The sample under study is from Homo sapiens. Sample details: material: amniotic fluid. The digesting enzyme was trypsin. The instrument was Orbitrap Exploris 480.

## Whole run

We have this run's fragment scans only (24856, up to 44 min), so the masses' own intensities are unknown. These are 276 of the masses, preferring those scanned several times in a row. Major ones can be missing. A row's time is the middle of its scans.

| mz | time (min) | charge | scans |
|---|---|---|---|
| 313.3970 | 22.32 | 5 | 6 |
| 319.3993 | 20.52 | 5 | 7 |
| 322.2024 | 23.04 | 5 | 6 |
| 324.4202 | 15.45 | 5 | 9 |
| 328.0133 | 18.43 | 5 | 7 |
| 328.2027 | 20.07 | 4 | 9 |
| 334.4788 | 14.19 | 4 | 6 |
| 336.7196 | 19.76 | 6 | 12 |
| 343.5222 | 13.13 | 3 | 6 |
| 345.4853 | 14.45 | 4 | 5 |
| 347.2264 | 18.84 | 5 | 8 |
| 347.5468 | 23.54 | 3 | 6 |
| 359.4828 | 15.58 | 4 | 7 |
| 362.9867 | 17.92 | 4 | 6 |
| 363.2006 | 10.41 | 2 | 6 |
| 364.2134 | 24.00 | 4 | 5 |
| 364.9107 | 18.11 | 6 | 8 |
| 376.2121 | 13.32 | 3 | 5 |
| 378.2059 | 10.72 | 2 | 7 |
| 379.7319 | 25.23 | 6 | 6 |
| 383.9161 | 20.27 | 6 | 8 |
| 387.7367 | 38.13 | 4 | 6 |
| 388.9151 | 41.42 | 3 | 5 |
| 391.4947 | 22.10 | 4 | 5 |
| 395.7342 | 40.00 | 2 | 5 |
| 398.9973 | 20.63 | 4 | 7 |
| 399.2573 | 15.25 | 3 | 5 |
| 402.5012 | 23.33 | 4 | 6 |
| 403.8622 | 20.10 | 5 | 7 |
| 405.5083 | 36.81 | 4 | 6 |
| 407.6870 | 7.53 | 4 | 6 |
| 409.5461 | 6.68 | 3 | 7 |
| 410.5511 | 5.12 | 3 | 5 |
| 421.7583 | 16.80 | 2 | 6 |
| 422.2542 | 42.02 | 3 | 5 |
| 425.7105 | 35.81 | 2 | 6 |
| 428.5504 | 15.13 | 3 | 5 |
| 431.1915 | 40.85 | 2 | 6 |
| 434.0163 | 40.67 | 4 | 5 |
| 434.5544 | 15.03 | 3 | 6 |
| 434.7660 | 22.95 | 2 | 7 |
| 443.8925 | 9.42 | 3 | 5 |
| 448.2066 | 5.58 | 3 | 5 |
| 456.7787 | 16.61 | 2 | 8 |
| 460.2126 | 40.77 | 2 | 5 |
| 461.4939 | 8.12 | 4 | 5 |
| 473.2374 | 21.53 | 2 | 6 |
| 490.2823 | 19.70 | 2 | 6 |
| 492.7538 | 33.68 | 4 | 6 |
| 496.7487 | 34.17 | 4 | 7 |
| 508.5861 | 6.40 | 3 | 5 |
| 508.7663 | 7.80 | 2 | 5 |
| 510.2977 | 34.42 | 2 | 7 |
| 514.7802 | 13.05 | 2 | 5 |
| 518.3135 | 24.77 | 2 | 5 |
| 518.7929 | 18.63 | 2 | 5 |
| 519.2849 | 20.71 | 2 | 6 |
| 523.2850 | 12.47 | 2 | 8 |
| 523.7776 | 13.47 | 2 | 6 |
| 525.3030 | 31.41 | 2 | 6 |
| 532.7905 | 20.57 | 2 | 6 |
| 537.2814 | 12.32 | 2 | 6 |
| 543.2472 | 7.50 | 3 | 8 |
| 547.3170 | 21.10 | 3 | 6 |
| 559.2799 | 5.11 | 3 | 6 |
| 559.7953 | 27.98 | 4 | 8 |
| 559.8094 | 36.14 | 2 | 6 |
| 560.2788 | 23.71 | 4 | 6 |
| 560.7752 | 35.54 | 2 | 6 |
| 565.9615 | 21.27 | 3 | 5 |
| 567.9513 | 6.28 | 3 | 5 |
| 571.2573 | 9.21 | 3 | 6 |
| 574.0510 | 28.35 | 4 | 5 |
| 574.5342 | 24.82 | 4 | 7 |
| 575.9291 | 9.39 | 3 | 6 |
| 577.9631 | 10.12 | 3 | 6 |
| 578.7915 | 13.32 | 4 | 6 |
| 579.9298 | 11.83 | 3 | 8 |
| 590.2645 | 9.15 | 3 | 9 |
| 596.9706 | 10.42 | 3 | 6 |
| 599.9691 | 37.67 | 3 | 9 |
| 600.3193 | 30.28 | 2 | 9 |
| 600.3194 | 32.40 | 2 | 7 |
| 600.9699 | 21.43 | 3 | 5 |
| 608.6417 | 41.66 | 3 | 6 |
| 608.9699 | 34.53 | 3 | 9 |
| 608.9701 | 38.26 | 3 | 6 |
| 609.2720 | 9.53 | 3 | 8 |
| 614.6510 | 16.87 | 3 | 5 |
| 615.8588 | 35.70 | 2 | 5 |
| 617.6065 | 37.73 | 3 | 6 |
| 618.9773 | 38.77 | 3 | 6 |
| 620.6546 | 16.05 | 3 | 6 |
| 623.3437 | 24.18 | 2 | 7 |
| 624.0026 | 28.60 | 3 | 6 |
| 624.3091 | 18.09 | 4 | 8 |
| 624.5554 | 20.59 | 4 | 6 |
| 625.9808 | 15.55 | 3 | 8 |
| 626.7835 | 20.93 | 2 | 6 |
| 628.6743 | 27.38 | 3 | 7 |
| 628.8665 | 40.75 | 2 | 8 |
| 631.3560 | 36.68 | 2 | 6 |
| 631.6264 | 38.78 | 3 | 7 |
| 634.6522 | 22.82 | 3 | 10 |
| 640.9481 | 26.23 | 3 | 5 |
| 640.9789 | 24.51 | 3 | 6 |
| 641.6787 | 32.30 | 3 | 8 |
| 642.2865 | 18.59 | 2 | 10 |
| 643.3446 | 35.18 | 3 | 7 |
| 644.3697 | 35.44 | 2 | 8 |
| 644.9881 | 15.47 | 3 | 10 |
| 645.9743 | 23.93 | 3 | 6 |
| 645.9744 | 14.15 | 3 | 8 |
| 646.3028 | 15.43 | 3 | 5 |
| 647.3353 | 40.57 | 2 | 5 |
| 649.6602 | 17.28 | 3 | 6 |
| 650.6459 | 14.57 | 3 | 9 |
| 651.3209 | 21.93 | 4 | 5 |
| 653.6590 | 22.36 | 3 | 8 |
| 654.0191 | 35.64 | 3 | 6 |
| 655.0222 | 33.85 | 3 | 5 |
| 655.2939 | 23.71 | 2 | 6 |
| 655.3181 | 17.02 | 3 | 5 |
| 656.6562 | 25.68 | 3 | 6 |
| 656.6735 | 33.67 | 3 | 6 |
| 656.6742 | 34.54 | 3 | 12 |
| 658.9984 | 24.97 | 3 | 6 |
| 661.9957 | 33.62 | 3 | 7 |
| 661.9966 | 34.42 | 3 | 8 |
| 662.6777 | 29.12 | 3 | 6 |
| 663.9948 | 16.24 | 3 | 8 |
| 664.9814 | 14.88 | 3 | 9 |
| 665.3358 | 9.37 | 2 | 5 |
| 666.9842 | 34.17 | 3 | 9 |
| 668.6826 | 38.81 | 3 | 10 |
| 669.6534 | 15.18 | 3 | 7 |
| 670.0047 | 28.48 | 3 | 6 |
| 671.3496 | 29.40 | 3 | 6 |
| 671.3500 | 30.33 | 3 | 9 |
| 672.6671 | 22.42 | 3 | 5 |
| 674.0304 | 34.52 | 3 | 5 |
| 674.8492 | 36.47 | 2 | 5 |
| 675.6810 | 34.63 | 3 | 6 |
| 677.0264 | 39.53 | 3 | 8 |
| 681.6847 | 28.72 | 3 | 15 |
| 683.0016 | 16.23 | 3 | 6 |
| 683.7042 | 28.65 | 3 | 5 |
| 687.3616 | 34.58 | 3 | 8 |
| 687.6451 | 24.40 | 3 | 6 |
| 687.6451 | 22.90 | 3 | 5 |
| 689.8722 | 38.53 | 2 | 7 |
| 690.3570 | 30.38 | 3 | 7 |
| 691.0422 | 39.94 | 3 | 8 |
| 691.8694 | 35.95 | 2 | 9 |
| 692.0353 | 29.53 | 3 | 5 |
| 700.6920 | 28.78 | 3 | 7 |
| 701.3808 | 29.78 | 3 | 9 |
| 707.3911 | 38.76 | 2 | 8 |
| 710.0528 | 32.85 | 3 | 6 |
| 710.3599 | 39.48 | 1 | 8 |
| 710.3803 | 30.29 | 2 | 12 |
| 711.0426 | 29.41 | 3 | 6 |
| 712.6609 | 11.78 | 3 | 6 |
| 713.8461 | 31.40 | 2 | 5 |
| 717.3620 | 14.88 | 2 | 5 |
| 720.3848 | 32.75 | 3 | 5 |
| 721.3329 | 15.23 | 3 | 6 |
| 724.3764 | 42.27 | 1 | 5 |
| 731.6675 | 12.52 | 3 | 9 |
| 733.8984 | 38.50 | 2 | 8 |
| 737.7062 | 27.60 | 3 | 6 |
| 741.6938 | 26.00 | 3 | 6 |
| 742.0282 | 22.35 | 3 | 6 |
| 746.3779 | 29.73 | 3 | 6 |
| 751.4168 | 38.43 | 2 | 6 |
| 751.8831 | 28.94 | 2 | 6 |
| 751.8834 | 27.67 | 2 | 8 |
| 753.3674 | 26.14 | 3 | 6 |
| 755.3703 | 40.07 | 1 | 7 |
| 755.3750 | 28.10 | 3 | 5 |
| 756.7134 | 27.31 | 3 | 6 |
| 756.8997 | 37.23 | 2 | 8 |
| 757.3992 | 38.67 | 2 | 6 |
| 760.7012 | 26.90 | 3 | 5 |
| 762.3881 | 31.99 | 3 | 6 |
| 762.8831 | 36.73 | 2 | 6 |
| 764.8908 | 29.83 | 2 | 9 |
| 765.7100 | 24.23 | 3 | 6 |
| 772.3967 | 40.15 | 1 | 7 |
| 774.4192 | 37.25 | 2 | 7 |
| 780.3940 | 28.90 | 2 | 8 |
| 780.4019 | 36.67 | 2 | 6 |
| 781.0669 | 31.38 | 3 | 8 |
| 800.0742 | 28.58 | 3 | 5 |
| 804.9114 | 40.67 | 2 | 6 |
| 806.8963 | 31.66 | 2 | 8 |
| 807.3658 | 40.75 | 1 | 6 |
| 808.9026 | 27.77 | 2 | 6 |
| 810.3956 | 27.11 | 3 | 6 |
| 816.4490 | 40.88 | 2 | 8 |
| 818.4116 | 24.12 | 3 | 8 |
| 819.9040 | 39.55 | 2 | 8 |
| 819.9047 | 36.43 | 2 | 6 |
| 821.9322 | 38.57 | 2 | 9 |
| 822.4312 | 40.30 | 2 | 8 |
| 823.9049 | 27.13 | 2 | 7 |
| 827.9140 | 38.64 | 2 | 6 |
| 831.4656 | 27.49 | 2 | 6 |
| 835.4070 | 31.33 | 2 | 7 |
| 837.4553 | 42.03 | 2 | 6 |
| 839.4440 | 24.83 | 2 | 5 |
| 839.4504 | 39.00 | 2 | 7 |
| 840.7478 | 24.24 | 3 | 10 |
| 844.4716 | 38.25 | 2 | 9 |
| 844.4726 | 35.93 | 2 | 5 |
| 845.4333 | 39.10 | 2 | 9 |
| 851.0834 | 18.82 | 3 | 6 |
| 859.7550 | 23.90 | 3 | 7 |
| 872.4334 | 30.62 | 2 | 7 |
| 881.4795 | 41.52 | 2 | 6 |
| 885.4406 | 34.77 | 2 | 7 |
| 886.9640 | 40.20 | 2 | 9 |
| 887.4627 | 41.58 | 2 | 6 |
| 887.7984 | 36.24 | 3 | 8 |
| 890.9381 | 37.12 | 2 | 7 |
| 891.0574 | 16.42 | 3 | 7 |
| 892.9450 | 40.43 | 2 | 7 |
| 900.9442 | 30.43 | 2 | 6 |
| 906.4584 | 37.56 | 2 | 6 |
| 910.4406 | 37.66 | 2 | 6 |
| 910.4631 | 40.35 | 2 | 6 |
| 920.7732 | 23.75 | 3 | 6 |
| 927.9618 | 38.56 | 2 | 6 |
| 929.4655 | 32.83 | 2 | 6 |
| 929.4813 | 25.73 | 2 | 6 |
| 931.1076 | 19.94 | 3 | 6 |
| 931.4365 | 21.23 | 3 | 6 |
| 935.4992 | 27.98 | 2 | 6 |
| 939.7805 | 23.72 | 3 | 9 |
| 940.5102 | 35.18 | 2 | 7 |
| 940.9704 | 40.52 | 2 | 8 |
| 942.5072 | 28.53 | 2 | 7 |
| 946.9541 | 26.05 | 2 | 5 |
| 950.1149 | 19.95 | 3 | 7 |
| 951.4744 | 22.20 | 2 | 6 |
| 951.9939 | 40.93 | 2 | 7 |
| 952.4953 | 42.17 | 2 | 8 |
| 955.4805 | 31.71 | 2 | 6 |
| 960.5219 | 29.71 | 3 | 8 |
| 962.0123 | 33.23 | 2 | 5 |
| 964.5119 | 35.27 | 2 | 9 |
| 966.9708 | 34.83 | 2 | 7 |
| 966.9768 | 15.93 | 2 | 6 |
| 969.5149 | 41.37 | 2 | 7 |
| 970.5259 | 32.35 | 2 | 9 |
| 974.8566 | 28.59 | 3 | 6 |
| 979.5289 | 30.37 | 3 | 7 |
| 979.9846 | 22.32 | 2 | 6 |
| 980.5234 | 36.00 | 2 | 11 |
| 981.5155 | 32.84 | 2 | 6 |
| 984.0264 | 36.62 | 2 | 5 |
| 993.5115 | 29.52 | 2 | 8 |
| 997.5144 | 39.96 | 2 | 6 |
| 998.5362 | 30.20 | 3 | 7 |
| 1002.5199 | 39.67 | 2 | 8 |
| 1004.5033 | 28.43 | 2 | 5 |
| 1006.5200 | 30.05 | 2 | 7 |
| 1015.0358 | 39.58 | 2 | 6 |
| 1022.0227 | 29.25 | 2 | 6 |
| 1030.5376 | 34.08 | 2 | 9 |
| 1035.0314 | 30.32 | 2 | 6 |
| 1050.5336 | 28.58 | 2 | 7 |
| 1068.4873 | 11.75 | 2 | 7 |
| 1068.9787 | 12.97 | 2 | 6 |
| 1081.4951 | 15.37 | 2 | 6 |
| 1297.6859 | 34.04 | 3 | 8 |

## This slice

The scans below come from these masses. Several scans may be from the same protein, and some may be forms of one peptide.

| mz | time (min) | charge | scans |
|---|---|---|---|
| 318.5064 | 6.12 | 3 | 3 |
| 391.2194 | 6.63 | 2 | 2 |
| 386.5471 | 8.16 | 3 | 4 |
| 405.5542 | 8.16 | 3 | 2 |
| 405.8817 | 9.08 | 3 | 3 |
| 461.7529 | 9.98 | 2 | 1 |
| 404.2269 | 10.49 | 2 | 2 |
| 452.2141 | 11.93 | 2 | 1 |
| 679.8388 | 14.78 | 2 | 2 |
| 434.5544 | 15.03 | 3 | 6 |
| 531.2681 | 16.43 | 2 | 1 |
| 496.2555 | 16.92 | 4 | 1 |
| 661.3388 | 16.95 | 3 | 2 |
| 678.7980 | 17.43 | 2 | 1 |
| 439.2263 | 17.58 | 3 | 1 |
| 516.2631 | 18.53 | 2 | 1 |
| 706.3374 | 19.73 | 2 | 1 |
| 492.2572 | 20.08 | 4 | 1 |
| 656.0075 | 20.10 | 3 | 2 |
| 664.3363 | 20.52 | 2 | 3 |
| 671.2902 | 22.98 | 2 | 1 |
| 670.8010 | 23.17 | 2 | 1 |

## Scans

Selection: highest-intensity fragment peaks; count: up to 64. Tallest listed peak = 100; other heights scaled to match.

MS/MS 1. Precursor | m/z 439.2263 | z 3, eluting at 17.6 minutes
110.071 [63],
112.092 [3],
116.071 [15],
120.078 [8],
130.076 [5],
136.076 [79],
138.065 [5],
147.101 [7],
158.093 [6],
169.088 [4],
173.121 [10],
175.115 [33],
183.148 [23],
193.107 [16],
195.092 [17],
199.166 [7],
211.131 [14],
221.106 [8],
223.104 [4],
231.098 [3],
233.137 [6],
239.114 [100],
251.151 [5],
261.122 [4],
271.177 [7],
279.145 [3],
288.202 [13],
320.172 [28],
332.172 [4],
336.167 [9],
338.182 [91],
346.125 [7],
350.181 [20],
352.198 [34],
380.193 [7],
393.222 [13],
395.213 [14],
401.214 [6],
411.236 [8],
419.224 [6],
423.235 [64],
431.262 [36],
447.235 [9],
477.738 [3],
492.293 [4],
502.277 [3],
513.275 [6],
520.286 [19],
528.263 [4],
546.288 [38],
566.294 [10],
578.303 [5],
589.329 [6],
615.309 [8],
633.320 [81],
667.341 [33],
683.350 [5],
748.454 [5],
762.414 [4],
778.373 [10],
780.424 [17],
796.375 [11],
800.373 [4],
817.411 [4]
Assigned peaks:
y2: 288.202
y3: 431.262
y4: 546.288
y5: 633.320
b2: 239.114
b3: 352.198
b4: 423.235
b5: 520.286
b6: 683.350
y1-NH3: 158.093
y2-NH3: 271.177
y5-H2O: 615.309
y6-H2O: 778.373
b2-H2O: 221.106
b5-H2O: 502.277
a5: 492.293
internal HL: 251.151
internal PY: 261.122
internal SDE(me): 346.125
immonium H: 110.071
immonium Y: 136.076
Proposed sequence: THLAPYSDE(me)LR
P(correct): 90%
Source protein: Apolipoprotein A-I (APOA1, P02647)

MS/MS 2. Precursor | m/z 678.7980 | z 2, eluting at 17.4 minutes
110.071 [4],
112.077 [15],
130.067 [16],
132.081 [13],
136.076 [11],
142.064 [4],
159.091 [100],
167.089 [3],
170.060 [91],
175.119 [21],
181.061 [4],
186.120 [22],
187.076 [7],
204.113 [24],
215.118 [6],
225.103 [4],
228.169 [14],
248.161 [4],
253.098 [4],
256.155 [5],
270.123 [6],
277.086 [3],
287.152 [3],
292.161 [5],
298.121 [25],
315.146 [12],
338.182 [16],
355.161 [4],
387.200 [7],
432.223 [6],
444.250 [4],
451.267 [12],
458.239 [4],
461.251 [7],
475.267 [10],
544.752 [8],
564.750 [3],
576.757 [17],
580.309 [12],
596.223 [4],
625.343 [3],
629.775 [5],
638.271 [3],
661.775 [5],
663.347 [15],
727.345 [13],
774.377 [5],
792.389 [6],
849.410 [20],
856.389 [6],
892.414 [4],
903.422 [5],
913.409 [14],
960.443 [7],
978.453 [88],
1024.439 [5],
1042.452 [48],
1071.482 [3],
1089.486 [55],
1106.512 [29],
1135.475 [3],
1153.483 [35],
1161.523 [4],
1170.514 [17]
Assigned peaks:
y1: 175.119
y2: 338.182
y3: 451.267
y4: 580.309
y5: 727.345
y6: 913.409
y7: 1042.452
y8: 1170.514
b2: 315.146
y5-CH4SO: 663.347
y6-CH4SO: 849.410
y7-CH4SO: 978.453
y7-H2O: 1024.439
y8-CH4SO: 1106.512
y8-NH3: 1153.483
y8-H2O++: 576.757
b2-NH3: 298.121
a2: 287.152
immonium Y: 136.076
immonium W: 159.091
Proposed sequence: WQEE(cam)M(ox)ELYR
P(correct): 45%
Lower-ranked matches: WQE(cam)EM(ox)ELYR (30%); anything else (25%)
The peaks do not settle the modification site.
Source protein: Apolipoprotein A-I (APOA1, P02647), if the peptide is right

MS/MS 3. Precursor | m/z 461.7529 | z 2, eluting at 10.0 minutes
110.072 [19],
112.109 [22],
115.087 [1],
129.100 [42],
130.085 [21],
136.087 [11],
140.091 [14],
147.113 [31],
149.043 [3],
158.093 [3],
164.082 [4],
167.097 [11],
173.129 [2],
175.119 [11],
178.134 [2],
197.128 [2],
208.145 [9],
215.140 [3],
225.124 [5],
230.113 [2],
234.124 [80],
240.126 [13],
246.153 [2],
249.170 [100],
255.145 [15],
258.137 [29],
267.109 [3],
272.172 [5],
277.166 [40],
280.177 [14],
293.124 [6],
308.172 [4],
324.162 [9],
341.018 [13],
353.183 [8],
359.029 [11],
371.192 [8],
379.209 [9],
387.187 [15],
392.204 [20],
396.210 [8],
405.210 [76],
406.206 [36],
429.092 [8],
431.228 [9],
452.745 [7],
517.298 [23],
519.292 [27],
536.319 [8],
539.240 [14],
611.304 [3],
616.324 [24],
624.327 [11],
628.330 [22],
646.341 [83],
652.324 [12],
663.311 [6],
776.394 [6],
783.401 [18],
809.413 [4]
Assigned peaks:
y1: 147.113
y4: 517.298
y5: 646.341
y6: 783.401
y6++: 392.204
b2: 277.166
b3: 406.206
b4: 519.292
b6: 776.394
y1-NH3: 130.085
y3-NH3: 387.187
y5-H2O: 628.330
a2: 249.170
precursor-H2O++: 452.745
internal HE: 267.109
internal ELQ-H2O: 353.183
internal ELQ: 371.192
immonium H: 110.072
Proposed sequence: (+26)-LHELQEK
P(correct): 85%
Lower-ranked matches: anything else (15%)
Source protein: Apolipoprotein A-I (APOA1, P02647)

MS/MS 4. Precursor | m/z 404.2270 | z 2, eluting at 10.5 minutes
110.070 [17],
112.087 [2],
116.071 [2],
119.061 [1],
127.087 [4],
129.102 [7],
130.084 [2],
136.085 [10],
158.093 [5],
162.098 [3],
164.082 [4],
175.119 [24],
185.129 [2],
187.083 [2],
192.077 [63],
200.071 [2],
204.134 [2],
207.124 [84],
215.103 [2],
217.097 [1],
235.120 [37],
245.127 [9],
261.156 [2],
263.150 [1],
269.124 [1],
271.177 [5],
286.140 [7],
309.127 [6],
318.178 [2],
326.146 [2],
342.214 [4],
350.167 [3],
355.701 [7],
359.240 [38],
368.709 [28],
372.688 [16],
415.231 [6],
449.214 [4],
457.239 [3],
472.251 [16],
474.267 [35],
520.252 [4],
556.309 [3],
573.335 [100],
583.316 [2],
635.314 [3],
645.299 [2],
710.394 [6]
Assigned peaks:
y1: 175.119
y3: 359.240
y4: 474.267
y5: 573.335
y6: 710.394
y6++: 355.701
b2: 235.120
b4: 449.214
b5: 520.252
y1-NH3: 158.093
y2-NH3: 271.177
y3-NH3: 342.214
y4-NH3: 457.239
y5-NH3: 556.309
a2: 207.124
internal AL: 185.129
internal VD: 215.103
internal VDA: 286.140
immonium H: 110.070
immonium R-NH3: 112.087
Proposed sequence: (+26)-AHVDALR
P(correct): 90%
Source protein: Apolipoprotein A-I (APOA1, P02647)

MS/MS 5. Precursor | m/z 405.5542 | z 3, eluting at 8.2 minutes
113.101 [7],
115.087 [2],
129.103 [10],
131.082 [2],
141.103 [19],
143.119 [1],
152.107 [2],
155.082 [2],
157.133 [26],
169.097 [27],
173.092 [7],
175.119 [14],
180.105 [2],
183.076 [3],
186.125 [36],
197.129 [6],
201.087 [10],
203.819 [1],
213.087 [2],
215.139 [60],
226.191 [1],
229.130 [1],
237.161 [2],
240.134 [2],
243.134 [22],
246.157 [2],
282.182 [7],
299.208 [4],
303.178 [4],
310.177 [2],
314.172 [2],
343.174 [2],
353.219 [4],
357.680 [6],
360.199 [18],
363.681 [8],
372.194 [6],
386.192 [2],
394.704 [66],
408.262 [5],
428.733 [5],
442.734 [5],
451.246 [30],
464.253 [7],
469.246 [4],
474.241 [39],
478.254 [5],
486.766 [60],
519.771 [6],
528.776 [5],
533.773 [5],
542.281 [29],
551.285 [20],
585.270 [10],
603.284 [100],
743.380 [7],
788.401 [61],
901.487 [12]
Assigned peaks:
y1: 175.119
y2: 246.157
y3: 303.178
y4: 360.199
y5: 474.241
y6: 603.284
y7: 788.401
y7++: 394.704
y8: 901.487
y8++: 451.246
y9++: 486.766
y10++: 551.285
b2: 243.134
b3: 314.172
y2-NH3: 229.130
y4-NH3: 343.174
y6-H2O: 585.270
y7-NH3++: 386.192
y8-NH3++: 442.734
y9-NH3++: 478.254
y10-H2O++: 542.281
a2: 215.139
internal EA-CO: 173.092
internal EA-H2O: 183.076
internal EA: 201.087
internal LK(cam): 299.208
Proposed sequence: LEALK(cam)ENGGAR
P(correct): 90%
Source protein: Apolipoprotein A-I (APOA1, P02647)

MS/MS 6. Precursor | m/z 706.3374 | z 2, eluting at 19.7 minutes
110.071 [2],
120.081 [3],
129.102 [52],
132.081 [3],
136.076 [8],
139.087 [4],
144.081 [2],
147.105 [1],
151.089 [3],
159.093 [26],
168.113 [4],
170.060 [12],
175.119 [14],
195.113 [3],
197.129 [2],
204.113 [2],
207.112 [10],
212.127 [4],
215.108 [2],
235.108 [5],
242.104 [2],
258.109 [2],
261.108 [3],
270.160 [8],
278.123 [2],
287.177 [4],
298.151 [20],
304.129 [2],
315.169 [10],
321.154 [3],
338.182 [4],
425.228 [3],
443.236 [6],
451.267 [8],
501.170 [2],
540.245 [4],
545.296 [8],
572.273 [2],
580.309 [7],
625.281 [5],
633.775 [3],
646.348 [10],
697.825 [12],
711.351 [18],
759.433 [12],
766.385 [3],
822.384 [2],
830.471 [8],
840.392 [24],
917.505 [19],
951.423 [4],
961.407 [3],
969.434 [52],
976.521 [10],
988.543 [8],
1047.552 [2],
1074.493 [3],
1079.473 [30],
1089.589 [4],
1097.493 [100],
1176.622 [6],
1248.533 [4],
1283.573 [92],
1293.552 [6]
Assigned peaks:
y1: 175.119
y2: 338.182
y3: 451.267
y4: 580.309
y5: 711.351
y6: 840.392
y7: 969.434
y8: 1097.493
y9: 1283.573
b3: 443.236
b7: 961.407
b8: 1074.493
y2-NH3: 321.154
y6-H2O: 822.384
y7-H2O: 951.423
y8-H2O: 1079.473
y8-H2O++: 540.245
y9-NH3++: 633.775
b3-H2O: 425.228
precursor-NH3++: 697.825
internal QE: 258.109
immonium Y: 136.076
immonium W: 159.093
Proposed sequence: KWQEEMELYR
P(correct): 99%
Source protein: Apolipoprotein A-I (APOA1, P02647)

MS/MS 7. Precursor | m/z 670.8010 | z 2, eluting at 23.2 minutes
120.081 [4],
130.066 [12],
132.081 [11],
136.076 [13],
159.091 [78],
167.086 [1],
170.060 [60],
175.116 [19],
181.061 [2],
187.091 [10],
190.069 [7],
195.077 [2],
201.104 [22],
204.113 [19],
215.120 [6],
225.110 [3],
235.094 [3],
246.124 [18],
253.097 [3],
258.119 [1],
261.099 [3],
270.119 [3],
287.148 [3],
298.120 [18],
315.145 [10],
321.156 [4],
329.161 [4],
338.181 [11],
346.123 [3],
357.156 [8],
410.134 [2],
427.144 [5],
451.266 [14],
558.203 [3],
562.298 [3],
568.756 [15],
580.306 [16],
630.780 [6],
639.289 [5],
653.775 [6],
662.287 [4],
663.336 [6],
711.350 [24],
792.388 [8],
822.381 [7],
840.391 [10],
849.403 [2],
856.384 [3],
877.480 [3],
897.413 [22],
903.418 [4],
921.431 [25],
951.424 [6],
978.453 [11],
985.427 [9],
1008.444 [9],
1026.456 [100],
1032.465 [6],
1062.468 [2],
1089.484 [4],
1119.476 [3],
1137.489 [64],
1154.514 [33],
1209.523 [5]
Relative to scan 6, the neutral mass is about 71.07 Da lighter. Recurring here: that scan's y1, y2, y3, y4, y5 and y6.
Assigned peaks:
y1: 175.116
y2: 338.181
y3: 451.266
y4: 580.306
y5: 711.350
y6: 840.391
y7: 1026.456
y8: 1154.514
b2: 315.145
y2-NH3: 321.156
y4-H2O: 562.298
y6-H2O: 822.381
y7-H2O: 1008.444
y8-NH3: 1137.489
y8-H2O++: 568.756
b2-NH3: 298.120
a2: 287.148
precursor-NH3++: 662.287
immonium Y: 136.076
immonium W: 159.091
Proposed sequence: WQE(cam)EMELYR
P(correct): 65%
Lower-ranked matches: WQEE(cam)MELYR (10%); anything else (25%)
The peaks do not settle the modification site.
Source protein: Apolipoprotein A-I (APOA1, P02647), if the peptide is right

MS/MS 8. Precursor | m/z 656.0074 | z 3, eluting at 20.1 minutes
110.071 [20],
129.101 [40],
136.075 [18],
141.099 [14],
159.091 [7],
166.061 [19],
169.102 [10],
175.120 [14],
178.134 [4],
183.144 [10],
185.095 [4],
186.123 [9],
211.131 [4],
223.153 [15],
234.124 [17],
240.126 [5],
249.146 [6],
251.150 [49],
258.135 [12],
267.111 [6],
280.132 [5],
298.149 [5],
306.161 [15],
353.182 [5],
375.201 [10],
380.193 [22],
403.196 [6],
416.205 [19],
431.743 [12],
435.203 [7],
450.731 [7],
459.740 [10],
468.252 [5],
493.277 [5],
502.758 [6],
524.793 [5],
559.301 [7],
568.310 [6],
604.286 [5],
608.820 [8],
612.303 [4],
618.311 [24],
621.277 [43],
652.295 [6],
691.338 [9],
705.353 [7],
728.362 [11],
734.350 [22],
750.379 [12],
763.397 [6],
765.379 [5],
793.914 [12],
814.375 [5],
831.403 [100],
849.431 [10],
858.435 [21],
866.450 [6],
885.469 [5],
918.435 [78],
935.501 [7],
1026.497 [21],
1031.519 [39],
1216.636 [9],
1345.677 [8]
Assigned peaks:
y1: 175.120
y2: 306.161
y3: 435.203
y6: 734.350
y7: 831.403
y7++: 416.205
y8: 918.435
y9: 1031.519
y10: 1216.636
y10++: 608.820
y11: 1345.677
y13++: 793.914
y14++: 858.435
y15+++: 618.311
b2: 251.150
b3: 380.193
b4: 493.277
b6: 750.379
b7: 935.501
b7++: 468.252
b8++: 524.793
b9++: 568.310
y7-NH3: 814.375
y12-H2O++: 728.362
y14-H2O++: 849.431
b7-NH3++: 459.740
b9-H2O++: 559.301
a2: 223.153
internal HE: 267.111
immonium H: 110.071
Proposed sequence: LHELQEK(cam)LSPLGEEMR
P(correct): 90%
Source protein: Apolipoprotein A-I (APOA1, P02647)

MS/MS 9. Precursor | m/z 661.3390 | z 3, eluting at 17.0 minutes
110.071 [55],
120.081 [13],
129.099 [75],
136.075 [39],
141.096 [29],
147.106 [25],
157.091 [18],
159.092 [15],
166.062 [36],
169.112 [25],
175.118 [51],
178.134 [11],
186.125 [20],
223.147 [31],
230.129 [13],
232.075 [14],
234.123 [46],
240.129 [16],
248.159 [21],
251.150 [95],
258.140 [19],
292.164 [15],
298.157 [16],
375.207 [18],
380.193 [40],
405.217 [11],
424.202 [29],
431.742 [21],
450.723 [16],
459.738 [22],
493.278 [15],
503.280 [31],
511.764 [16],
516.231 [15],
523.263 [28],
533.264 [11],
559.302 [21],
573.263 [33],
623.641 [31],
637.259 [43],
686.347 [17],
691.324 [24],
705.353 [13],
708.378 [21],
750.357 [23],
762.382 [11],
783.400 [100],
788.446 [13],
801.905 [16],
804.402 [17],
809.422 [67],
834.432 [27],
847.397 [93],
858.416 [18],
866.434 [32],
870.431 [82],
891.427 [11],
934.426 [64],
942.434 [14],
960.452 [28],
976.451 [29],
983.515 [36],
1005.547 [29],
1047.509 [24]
Compared with scan 8, this peptide measures about 15.99 Da heavier. Shared peaks include scan 8's b2, b3, b4 and y1. Moved by the same mass, divided by the ion's charge: that scan's y6 to 750.357, y7 to 847.397, y7++ to 424.202, y8 to 934.426, y9 to 1047.509.
Assigned peaks:
y1: 175.118
y5: 637.259
y6: 750.357
y7: 847.397
y7++: 424.202
y8: 934.426
y9: 1047.509
y13++: 801.905
y14++: 866.434
y15+++: 623.641
b2: 251.150
b3: 380.193
b4: 493.278
y5-CH4SO: 573.263
y6-CH4SO: 686.347
y7-CH4SO: 783.400
y8-CH4SO: 870.431
y9-CH4SO: 983.515
y14-CH4SO++: 834.432
b7-NH3++: 459.738
b9-H2O++: 559.302
immonium H: 110.071
Proposed sequence: LHELQEK(cam)LSPLGEEM(ox)R
P(correct): 60%
Lower-ranked matches: LHELQE(cam)KLSPLGEEM(ox)R (15%); anything else (25%)
The peaks do not settle the modification site.
Source protein: Apolipoprotein A-I (APOA1, P02647), if the peptide is right

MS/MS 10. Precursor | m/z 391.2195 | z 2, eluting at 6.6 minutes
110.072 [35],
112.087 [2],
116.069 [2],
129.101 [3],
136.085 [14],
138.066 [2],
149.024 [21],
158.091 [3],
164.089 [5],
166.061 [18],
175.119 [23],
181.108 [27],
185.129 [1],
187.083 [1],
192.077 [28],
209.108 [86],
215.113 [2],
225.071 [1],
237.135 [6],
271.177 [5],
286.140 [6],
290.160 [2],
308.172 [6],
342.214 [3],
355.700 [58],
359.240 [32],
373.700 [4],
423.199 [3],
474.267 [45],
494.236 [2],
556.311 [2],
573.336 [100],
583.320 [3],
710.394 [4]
Relative to scan 4, the neutral mass is about 26.01 Da lighter. Shared peaks include scan 4's y1, y3, y4, y5, y6 and y6++. Shifted by that mass: that scan's b4 to 423.199, b5 to 494.236.
Assigned peaks:
y1: 175.119
y3: 359.240
y4: 474.267
y5: 573.336
y6: 710.394
y6++: 355.700
b3: 308.172
b4: 423.199
b5: 494.236
y1-NH3: 158.091
y2-NH3: 271.177
y3-NH3: 342.214
y5-NH3: 556.311
b3-H2O: 290.160
a2: 181.108
internal AL: 185.129
internal HV: 237.135
internal VDA: 286.140
immonium H: 110.072
immonium R-NH3: 112.087
Proposed sequence: AHVDALR
P(correct): 99%
Source protein: Apolipoprotein A-I (APOA1, P02647)

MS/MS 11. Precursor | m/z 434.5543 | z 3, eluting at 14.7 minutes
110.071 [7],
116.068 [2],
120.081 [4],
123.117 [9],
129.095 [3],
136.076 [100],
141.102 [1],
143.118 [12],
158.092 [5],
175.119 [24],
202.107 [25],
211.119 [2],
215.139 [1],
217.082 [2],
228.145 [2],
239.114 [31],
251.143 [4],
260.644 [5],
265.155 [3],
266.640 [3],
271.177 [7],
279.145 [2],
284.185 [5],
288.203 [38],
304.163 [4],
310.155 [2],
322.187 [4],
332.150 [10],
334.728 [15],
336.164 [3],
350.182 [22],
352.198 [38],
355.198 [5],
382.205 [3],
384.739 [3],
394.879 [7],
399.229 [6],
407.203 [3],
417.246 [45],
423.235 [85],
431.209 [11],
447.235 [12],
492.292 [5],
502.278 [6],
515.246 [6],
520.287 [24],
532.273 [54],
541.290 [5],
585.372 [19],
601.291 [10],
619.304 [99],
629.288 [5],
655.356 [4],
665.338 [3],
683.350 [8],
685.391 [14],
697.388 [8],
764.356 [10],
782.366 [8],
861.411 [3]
Compared with scan 1, the neutral mass is about 14.02 Da lighter. The peaks in common include that scan's b2, b3, b4, b5, b6 and y2. Moved by the same mass: scan 1's y3 to 417.246, y4 to 532.273, y5 to 619.304.
Assigned peaks:
y1: 175.119
y2: 288.203
y3: 417.246
y4: 532.273
y4++: 266.640
y5: 619.304
y5++: 310.155
y6: 782.366
b2: 239.114
b3: 352.198
b4: 423.235
b5: 520.287
b5++: 260.644
b6: 683.350
y1-NH3: 158.092
y2-NH3: 271.177
y4-NH3: 515.246
y5-H2O: 601.291
y6-H2O: 764.356
y7-H2O: 861.411
y7-H2O++: 431.209
b5-H2O: 502.278
b6-H2O: 665.338
a2: 211.119
a5: 492.292
a6: 655.356
internal HLA: 322.187
immonium H: 110.071
immonium Y: 136.076
Proposed sequence: THLAPYSDELR
P(correct): 99%
Source protein: Apolipoprotein A-I (APOA1, P02647)

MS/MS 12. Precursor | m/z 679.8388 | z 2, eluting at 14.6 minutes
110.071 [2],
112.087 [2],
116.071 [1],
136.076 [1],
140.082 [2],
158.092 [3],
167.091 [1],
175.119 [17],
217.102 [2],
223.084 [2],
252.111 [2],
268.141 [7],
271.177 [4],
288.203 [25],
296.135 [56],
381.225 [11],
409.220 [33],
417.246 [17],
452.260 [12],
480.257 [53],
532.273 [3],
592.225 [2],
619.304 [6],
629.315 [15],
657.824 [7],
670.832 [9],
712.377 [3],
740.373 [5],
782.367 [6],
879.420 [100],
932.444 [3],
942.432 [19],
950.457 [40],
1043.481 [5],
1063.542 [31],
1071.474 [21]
Assigned peaks:
y1: 175.119
y2: 288.203
y3: 417.246
y4: 532.273
y5: 619.304
y6: 782.367
y7: 879.420
y8: 950.457
y9: 1063.542
y10++: 629.315
b2: 296.135
b3: 409.220
b4: 480.257
b6: 740.373
b8: 942.432
b9: 1071.474
y1-NH3: 158.092
y2-NH3: 271.177
y8-H2O: 932.444
a2: 268.141
a3: 381.225
a4: 452.260
a6: 712.377
a9: 1043.481
precursor-H2O++: 670.832
internal PYSDE: 592.225
immonium H: 110.071
immonium R-NH3: 112.087
immonium Y: 136.076
Proposed sequence: TH(cam)LAPYSDELR
P(correct): 50%
Lower-ranked matches: (cam)-THLAPYSDELR (25%); anything else (25%)
The peaks do not settle the modification site.
Source protein: Apolipoprotein A-I (APOA1, P02647), if the peptide is right

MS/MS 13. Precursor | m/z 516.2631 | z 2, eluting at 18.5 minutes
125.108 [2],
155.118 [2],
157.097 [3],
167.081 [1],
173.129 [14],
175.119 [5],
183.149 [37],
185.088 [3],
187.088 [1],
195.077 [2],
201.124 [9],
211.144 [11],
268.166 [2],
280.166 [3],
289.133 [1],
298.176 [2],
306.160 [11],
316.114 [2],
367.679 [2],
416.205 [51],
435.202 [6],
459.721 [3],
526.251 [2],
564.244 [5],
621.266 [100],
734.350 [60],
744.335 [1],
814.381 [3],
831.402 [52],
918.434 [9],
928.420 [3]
Against scan 8, the neutral mass is about 934.49 Da lighter. Shared peaks include that scan's y1, y2, y3, y6, y7, y7++ and y8.
Assigned peaks:
y1: 175.119
y2: 306.160
y3: 435.202
y4: 564.244
y5: 621.266
y6: 734.350
y6++: 367.679
y7: 831.402
y7++: 416.205
y8: 918.434
y8++: 459.721
b2: 201.124
b3: 298.176
y2-NH3: 289.133
y7-NH3: 814.381
b3-H2O: 280.166
a2: 173.129
internal PL-CO: 183.149
internal PL: 211.144
internal PLG: 268.166
internal GEE: 316.114
internal PLGEE: 526.251
Proposed sequence: LSPLGEEMR
P(correct): 99%
Source protein: Apolipoprotein A-I (APOA1, P02647)

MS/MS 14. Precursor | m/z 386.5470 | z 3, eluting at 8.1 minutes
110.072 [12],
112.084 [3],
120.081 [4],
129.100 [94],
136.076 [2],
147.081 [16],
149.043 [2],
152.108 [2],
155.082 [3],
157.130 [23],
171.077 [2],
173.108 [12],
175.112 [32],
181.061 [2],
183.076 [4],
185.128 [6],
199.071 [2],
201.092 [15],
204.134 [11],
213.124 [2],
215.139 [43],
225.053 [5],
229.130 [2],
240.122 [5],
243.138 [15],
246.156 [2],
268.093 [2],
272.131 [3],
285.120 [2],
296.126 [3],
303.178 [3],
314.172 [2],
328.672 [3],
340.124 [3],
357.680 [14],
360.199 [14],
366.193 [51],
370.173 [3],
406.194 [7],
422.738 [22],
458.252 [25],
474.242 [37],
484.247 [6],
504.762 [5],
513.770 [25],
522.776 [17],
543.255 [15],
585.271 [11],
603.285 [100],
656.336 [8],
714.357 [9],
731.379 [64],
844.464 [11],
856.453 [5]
Relative to scan 5, the neutral mass is about 57.02 Da lighter. Recurring here: scan 5's b3, y2, y3, y4, y5 and y6. Moved by the same mass, divided by the ion's charge: scan 5's y7 to 731.379, y7++ to 366.193, y8 to 844.464, y8++ to 422.738, y9++ to 458.252.
Assigned peaks:
y2: 246.156
y3: 303.178
y4: 360.199
y5: 474.242
y6: 603.285
y7: 731.379
y7++: 366.193
y8: 844.464
y8++: 422.738
y9++: 458.252
y10++: 522.776
b3: 314.172
y2-NH3: 229.130
y6-H2O: 585.271
y7-NH3: 714.357
y7-NH3++: 357.680
y10-H2O++: 513.770
a2: 215.139
internal AL: 185.128
Proposed sequence: LEALKENGGAR
P(correct): 99%
Source protein: Apolipoprotein A-I (APOA1, P02647)

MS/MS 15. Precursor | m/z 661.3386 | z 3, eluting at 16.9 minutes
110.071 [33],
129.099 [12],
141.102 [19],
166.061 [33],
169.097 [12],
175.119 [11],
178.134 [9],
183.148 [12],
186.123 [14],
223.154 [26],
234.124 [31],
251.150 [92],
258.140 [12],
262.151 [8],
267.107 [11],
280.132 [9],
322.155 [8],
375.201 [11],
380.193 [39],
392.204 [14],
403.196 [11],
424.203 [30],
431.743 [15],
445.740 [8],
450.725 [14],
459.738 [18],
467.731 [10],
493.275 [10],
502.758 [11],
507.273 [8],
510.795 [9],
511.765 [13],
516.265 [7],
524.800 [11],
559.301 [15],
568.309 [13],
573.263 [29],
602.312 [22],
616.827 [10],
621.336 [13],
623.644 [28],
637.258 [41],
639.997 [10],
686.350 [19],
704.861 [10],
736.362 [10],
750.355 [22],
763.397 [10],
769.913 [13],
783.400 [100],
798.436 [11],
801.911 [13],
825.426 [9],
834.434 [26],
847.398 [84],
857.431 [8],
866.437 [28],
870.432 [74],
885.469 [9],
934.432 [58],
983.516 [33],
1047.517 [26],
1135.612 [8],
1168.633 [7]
Against scan 8, the neutral mass is about 15.99 Da heavier. The peaks in common include scan 8's b2, b3, b4, b9++ and y1. Shifted by that mass, divided by the ion's charge: that scan's y2 to 322.155, y7 to 847.398, y7++ to 424.203, y8 to 934.432, y9 to 1047.517.
Assigned peaks:
y1: 175.119
y2: 322.155
y5: 637.258
y7: 847.398
y7++: 424.203
y8: 934.432
y9: 1047.517
y13++: 801.911
y14++: 866.437
y15+++: 623.644
b2: 251.150
b3: 380.193
b4: 493.275
b5: 621.336
b9: 1135.612
b9++: 568.309
y5-CH4SO: 573.263
y6-CH4SO: 686.350
y7-CH4SO: 783.400
y7-CH4SO++: 392.204
y8-CH4SO: 870.432
y9-CH4SO: 983.516
y10-CH4SO: 1168.633
y12-H2O++: 736.362
y13-CH4SO++: 769.913
y14-CH4SO++: 834.434
y14-H2O++: 857.431
b7-NH3++: 459.738
b9-H2O++: 559.301
a2: 223.154
internal HE: 267.107
immonium H: 110.071
Proposed sequence: LHELQEK(cam)LSPLGEEM(ox)R
P(correct): 65%
Lower-ranked matches: LHELQE(cam)KLSPLGEEM(ox)R (10%); anything else (25%)
The peaks do not settle the modification site.
Source protein: Apolipoprotein A-I (APOA1, P02647), if the peptide is right

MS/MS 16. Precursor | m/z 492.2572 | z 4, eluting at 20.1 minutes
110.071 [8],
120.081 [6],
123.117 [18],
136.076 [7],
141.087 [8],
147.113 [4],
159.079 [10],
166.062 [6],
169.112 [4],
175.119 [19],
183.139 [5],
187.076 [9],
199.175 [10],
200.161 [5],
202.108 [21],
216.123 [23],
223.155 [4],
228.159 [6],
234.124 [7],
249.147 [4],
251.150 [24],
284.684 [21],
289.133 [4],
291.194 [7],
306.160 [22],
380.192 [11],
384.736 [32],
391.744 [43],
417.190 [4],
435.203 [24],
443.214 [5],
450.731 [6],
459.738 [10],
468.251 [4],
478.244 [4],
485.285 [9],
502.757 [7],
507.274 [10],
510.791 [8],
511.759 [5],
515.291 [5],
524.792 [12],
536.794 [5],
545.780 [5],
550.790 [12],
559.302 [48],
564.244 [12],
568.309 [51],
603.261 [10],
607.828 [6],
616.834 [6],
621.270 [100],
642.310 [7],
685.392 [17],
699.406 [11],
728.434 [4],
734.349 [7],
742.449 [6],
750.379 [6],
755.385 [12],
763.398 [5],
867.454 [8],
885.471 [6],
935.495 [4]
The same neutral mass as scan 8, in a different charge state and at about the same time. Recurring here: that scan's b7, b7++, b8++, b9++, y1, y2, y3 and y6.
Assigned peaks:
y1: 175.119
y2: 306.160
y3: 435.203
y4: 564.244
y5: 621.270
y6: 734.349
b2: 251.150
b3: 380.192
b6: 750.379
b7: 935.495
b7++: 468.251
b8++: 524.792
b9++: 568.309
b10++: 616.834
y2-NH3: 289.133
y3-H2O: 417.190
y5-H2O: 603.261
b7-NH3++: 459.738
b9-H2O++: 559.302
b10-H2O++: 607.828
a2: 223.155
immonium H: 110.071
Proposed sequence: LHELQEK(cam)LSPLGEEMR
P(correct): 70%
Lower-ranked matches: anything else (30%)
Source protein: Apolipoprotein A-I (APOA1, P02647), if the peptide is right

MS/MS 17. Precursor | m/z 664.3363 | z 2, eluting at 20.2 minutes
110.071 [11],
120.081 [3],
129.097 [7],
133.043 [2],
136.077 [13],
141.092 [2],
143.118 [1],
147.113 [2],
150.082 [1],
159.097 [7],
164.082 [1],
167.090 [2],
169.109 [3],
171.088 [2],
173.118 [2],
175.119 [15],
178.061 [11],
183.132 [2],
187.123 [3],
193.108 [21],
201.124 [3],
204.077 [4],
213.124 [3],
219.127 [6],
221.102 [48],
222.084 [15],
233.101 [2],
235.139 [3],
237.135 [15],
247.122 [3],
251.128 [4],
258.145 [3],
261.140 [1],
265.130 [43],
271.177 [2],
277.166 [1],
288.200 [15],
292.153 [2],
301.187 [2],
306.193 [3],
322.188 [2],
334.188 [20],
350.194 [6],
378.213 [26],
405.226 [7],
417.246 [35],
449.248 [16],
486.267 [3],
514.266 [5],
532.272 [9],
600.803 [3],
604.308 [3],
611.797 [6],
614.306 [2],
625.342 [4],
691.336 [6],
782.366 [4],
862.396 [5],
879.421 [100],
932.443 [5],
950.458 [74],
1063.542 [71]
Compared with scan 11, this peptide measures about 26.02 Da heavier. Shared peaks include scan 11's y1, y2, y3, y4 and y6. Moved by the same mass: scan 11's b2 to 265.130, b3 to 378.213, b4 to 449.248.
Assigned peaks:
y1: 175.119
y2: 288.200
y3: 417.246
y4: 532.272
y6: 782.366
y7: 879.421
y8: 950.458
y9: 1063.542
y10++: 600.803
b2: 265.130
b3: 378.213
b4: 449.248
y2-NH3: 271.177
y4-H2O: 514.266
y7-NH3: 862.396
y8-H2O: 932.443
b2-H2O: 247.122
a2: 237.135
internal HLA: 322.188
immonium H: 110.071
immonium Y: 136.077
Proposed sequence: (+26)-THLAPYSDELR
P(correct): 90%
Source protein: Apolipoprotein A-I (APOA1, P02647)

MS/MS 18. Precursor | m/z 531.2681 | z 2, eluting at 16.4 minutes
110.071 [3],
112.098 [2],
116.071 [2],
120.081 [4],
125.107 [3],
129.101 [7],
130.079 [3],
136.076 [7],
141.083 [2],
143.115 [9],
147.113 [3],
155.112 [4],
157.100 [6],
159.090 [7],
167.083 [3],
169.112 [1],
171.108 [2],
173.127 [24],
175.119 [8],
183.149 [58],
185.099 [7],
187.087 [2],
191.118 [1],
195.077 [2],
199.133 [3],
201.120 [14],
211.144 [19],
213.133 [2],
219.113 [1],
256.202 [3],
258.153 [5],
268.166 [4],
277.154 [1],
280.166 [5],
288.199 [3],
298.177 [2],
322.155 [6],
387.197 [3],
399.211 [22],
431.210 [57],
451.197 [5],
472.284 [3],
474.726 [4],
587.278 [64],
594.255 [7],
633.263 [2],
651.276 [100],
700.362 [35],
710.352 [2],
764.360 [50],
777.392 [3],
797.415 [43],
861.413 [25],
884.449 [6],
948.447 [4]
Against scan 13, the neutral mass is about 30.01 Da heavier. Shared peaks include scan 13's b2, b3 and y1. Shifted by that mass, divided by the ion's charge: scan 13's y4 to 594.255, y5 to 651.276, y6 to 764.360, y7 to 861.413, y7++ to 431.210.
Assigned peaks:
y1: 175.119
y2: 322.155
y3: 451.197
y4: 594.255
y5: 651.276
y6: 764.360
y7: 861.413
y7++: 431.210
y8: 948.447
y8++: 474.726
b2: 201.120
b3: 298.177
y3-CH4SO: 387.197
y5-CH4SO: 587.278
y5-H2O: 633.263
y6-CH4SO: 700.362
y7-CH4SO: 797.415
y7-CH4SO++: 399.211
y8-CH4SO: 884.449
b3-H2O: 280.166
a2: 173.127
internal PL-CO: 183.149
internal PL: 211.144
internal PLG: 268.166
Proposed sequence: LSPLGE(me)EM(ox)R
P(correct): 90%
Source protein: Apolipoprotein A-I (APOA1, P02647)

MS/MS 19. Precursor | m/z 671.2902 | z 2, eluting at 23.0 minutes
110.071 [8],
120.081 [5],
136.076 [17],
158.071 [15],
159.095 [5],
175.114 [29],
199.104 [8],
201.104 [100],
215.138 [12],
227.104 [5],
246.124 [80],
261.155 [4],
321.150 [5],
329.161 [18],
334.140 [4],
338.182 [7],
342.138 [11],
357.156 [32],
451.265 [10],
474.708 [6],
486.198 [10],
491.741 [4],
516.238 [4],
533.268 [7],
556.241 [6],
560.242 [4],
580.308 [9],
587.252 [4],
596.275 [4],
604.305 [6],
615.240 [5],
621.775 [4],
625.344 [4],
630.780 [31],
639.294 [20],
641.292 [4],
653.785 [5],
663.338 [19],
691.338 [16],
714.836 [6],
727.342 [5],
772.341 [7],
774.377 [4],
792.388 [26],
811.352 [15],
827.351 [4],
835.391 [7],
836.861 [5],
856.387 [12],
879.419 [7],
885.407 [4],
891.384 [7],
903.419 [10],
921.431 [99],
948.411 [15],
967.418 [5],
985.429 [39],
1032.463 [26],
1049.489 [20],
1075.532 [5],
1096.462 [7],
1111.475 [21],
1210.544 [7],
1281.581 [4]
Relative to scan 6, this peptide measures about 70.09 Da lighter. Recurring here: that scan's y2, y3 and y4.
Assigned peaks:
y2: 338.182
y3: 451.265
y4: 580.308
y5: 727.342
y6: 856.387
y7: 985.429
b2: 357.156
b3: 486.198
b4: 615.240
y6-CH4SO: 792.388
y7-CH4SO: 921.431
y7-H2O: 967.418
y8-CH4SO: 1049.489
y8-NH3: 1096.462
a1: 201.104
a2: 329.161
precursor-CH4SO++: 639.294
immonium Y: 136.076
Proposed sequence: (ac)-WQEEM(ox)ELYR
P(correct): 90%
Source protein: Apolipoprotein A-I (APOA1, P02647)

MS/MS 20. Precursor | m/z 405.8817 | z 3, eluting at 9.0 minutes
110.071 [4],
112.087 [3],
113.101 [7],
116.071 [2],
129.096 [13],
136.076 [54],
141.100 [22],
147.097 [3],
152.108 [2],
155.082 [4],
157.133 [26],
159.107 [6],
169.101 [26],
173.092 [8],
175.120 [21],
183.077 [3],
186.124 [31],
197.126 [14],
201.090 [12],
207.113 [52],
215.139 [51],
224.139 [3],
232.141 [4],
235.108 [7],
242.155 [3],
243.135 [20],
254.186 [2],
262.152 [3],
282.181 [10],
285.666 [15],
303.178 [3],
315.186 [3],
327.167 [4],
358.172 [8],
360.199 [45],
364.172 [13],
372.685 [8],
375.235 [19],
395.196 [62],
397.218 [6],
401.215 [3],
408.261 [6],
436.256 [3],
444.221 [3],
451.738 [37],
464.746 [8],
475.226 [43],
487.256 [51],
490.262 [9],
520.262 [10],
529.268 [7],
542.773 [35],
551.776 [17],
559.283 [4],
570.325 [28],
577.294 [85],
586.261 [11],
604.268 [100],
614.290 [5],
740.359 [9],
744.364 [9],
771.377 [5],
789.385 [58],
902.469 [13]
Compared with scan 5, the neutral mass is about 0.98 Da heavier. The peaks in common include scan 5's b2, y1, y3 and y4. Shifted by that mass, divided by the ion's charge: scan 5's y7 to 789.385, y7++ to 395.196, y8 to 902.469, y8++ to 451.738, y9++ to 487.256.
Assigned peaks:
y1: 175.120
y3: 303.178
y4: 360.199
y7: 789.385
y7++: 395.196
y8: 902.469
y8++: 451.738
y9++: 487.256
y10++: 551.776
b2: 243.135
y6-NH3: 586.261
y7-H2O: 771.377
y10-H2O++: 542.773
a2: 215.139
immonium R-NH3: 112.087
Proposed sequence: LEALK(cm)ENGGAR
P(correct): 75%
Lower-ranked matches: anything else (25%)
Source protein: Apolipoprotein A-I (APOA1, P02647), if the peptide is right

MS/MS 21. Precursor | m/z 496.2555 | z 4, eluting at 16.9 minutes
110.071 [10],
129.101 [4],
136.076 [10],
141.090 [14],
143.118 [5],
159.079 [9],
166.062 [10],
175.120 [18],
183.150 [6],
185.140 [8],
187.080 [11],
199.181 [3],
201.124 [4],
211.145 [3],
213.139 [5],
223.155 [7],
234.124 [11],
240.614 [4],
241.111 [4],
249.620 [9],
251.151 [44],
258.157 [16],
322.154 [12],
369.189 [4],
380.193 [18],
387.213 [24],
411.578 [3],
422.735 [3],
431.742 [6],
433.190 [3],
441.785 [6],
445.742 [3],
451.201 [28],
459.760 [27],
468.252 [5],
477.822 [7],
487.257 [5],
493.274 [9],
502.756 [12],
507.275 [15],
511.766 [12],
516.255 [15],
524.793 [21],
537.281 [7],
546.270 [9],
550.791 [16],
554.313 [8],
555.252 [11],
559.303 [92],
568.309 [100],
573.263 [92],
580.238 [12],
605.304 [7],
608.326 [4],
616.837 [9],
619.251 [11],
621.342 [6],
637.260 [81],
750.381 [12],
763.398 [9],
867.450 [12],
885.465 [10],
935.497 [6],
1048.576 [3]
Compared with scan 8, this peptide measures about 15.99 Da heavier. Shared peaks include scan 8's b3, b4, b6, b7, b7++, b8++, b9++ and y1. Moved by the same mass: that scan's y2 to 322.154, y3 to 451.201.
Assigned peaks:
y1: 175.120
y2: 322.154
y3: 451.201
y4: 580.238
y5: 637.260
b2: 251.151
b3: 380.193
b4: 493.274
b5: 621.342
b6: 750.381
b7: 935.497
b7++: 468.252
b8: 1048.576
b8++: 524.793
b9++: 568.309
b10++: 616.837
y2-CH4SO: 258.157
y3-H2O: 433.190
y5-CH4SO: 573.263
y5-H2O: 619.251
b9-H2O++: 559.303
b10-NH3++: 608.326
a2: 223.155
internal PL-CO: 183.150
internal LS: 201.124
internal PL: 211.145
immonium H: 110.071
Proposed sequence: LHELQEK(cam)LSPLGEEM(ox)R
P(correct): 75%
Lower-ranked matches: anything else (25%)
Source protein: Apolipoprotein A-I (APOA1, P02647), if the peptide is right

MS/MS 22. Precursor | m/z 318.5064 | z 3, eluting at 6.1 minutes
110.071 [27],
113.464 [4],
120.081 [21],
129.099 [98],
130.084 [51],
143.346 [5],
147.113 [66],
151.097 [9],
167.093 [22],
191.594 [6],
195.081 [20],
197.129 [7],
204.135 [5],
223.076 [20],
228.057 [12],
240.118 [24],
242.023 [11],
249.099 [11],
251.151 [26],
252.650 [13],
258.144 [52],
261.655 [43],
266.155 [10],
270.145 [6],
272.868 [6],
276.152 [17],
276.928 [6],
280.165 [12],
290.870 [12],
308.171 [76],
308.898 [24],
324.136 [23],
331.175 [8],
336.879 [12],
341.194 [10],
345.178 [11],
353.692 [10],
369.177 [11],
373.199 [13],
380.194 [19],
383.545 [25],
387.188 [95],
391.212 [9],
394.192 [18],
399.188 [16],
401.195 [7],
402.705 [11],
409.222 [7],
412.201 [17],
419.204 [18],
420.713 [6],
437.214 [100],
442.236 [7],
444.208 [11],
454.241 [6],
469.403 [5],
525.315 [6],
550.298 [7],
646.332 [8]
Against scan 3, the neutral mass is about 31.01 Da heavier. Shared peaks include scan 3's y1 and y5. Moved by the same mass: that scan's b2 to 308.171, b3 to 437.214, b4 to 550.298.
Assigned peaks:
y1: 147.113
y2: 276.152
y5: 646.332
y6++: 420.713
b2: 308.171
b3: 437.214
b4: 550.298
y1-NH3: 130.084
y2-H2O: 258.144
y3-NH3: 387.188
y6-NH3++: 412.201
b3-H2O: 419.204
a3: 409.222
immonium H: 110.071
Proposed sequence: LH(cam)ELQEK
P(correct): 65%
Lower-ranked matches: (cam)-LHELQEK (5%); anything else (30%)
The peaks do not settle the modification site.
Source protein: Apolipoprotein A-I (APOA1, P02647), if the peptide is right

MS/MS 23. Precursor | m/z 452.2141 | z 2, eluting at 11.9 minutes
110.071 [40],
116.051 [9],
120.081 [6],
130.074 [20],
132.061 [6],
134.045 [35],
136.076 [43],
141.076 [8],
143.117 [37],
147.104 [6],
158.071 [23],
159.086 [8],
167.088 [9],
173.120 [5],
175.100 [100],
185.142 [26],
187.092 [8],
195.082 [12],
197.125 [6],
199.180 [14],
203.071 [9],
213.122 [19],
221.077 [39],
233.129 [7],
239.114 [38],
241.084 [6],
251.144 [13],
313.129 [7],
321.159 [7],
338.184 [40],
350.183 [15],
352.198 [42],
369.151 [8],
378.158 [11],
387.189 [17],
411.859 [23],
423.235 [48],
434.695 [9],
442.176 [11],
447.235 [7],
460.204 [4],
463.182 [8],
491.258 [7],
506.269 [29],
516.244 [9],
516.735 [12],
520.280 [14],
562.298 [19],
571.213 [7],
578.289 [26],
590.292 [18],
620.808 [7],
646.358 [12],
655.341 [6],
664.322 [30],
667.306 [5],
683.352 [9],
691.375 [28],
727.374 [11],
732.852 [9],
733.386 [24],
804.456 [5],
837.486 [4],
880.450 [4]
Against scan 11, this peptide measures about 398.23 Da lighter. Recurring here: that scan's b2, b3, b4 and b6. Moved by the same mass: scan 11's y4 to 134.045 (y1 here), y5 to 221.077 (y2 here).
Assigned peaks:
y1: 134.045
y2: 221.077
b2: 239.114
b3: 352.198
b4: 423.235
b6: 683.352
y4-H2O: 463.182
immonium H: 110.071
immonium Y: 136.076
Proposed sequence: THLAPYSD
P(correct): 99%
Source protein: Apolipoprotein A-I (APOA1, P02647)

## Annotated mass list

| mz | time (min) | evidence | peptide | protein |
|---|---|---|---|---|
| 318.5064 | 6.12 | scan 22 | LH(cam)ELQEK (uncertain) | APOA1, if the peptide is right |
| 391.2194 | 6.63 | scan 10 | AHVDALR | APOA1 |
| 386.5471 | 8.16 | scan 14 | LEALKENGGAR | APOA1 |
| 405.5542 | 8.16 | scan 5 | LEALK(cam)ENGGAR | APOA1 |
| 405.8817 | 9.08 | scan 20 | LEALK(cm)ENGGAR (uncertain) | APOA1, if the peptide is right |
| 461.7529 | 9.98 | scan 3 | (+26)-LHELQEK | APOA1 |
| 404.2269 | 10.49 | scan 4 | (+26)-AHVDALR | APOA1 |
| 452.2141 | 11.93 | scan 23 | THLAPYSD | APOA1 |
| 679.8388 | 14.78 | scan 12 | TH(cam)LAPYSDELR (only a guess) | APOA1, if the peptide is right |
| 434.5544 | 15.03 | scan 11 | THLAPYSDELR | APOA1 |
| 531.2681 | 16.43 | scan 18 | LSPLGE(me)EM(ox)R | APOA1 |
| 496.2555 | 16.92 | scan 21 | LHELQEK(cam)LSPLGEEM(ox)R (uncertain) | APOA1, if the peptide is right |
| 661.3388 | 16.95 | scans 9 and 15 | LHELQEK(cam)LSPLGEEM(ox)R (uncertain) | APOA1, if the peptide is right |
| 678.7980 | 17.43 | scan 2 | WQEE(cam)M(ox)ELYR (only a guess) | APOA1, if the peptide is right |
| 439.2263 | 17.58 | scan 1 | THLAPYSDE(me)LR | APOA1 |
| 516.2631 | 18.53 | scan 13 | LSPLGEEMR | APOA1 |
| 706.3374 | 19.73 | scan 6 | KWQEEMELYR | APOA1 |
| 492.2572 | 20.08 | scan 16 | LHELQEK(cam)LSPLGEEMR (uncertain) | APOA1, if the peptide is right |
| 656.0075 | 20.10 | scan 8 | LHELQEK(cam)LSPLGEEMR | APOA1 |
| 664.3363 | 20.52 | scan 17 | (+26)-THLAPYSDELR | APOA1 |
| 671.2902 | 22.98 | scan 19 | (ac)-WQEEM(ox)ELYR | APOA1 |
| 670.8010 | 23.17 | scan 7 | WQE(cam)EMELYR (uncertain) | APOA1, if the peptide is right |

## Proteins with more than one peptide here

- Scans 1, 3, 4, 5, 6, 8, 10, 11, 13, 14, 17, 18, 19 and 23: 9 peptides of Apolipoprotein A-I (APOA1, P02647). These scans cover residues 131-140, 158-173, 178-195 and 202-212 of its 267 residues. Scans 2, 7, 9, 12, 15, 16, 20, 21 and 22 may belong here too.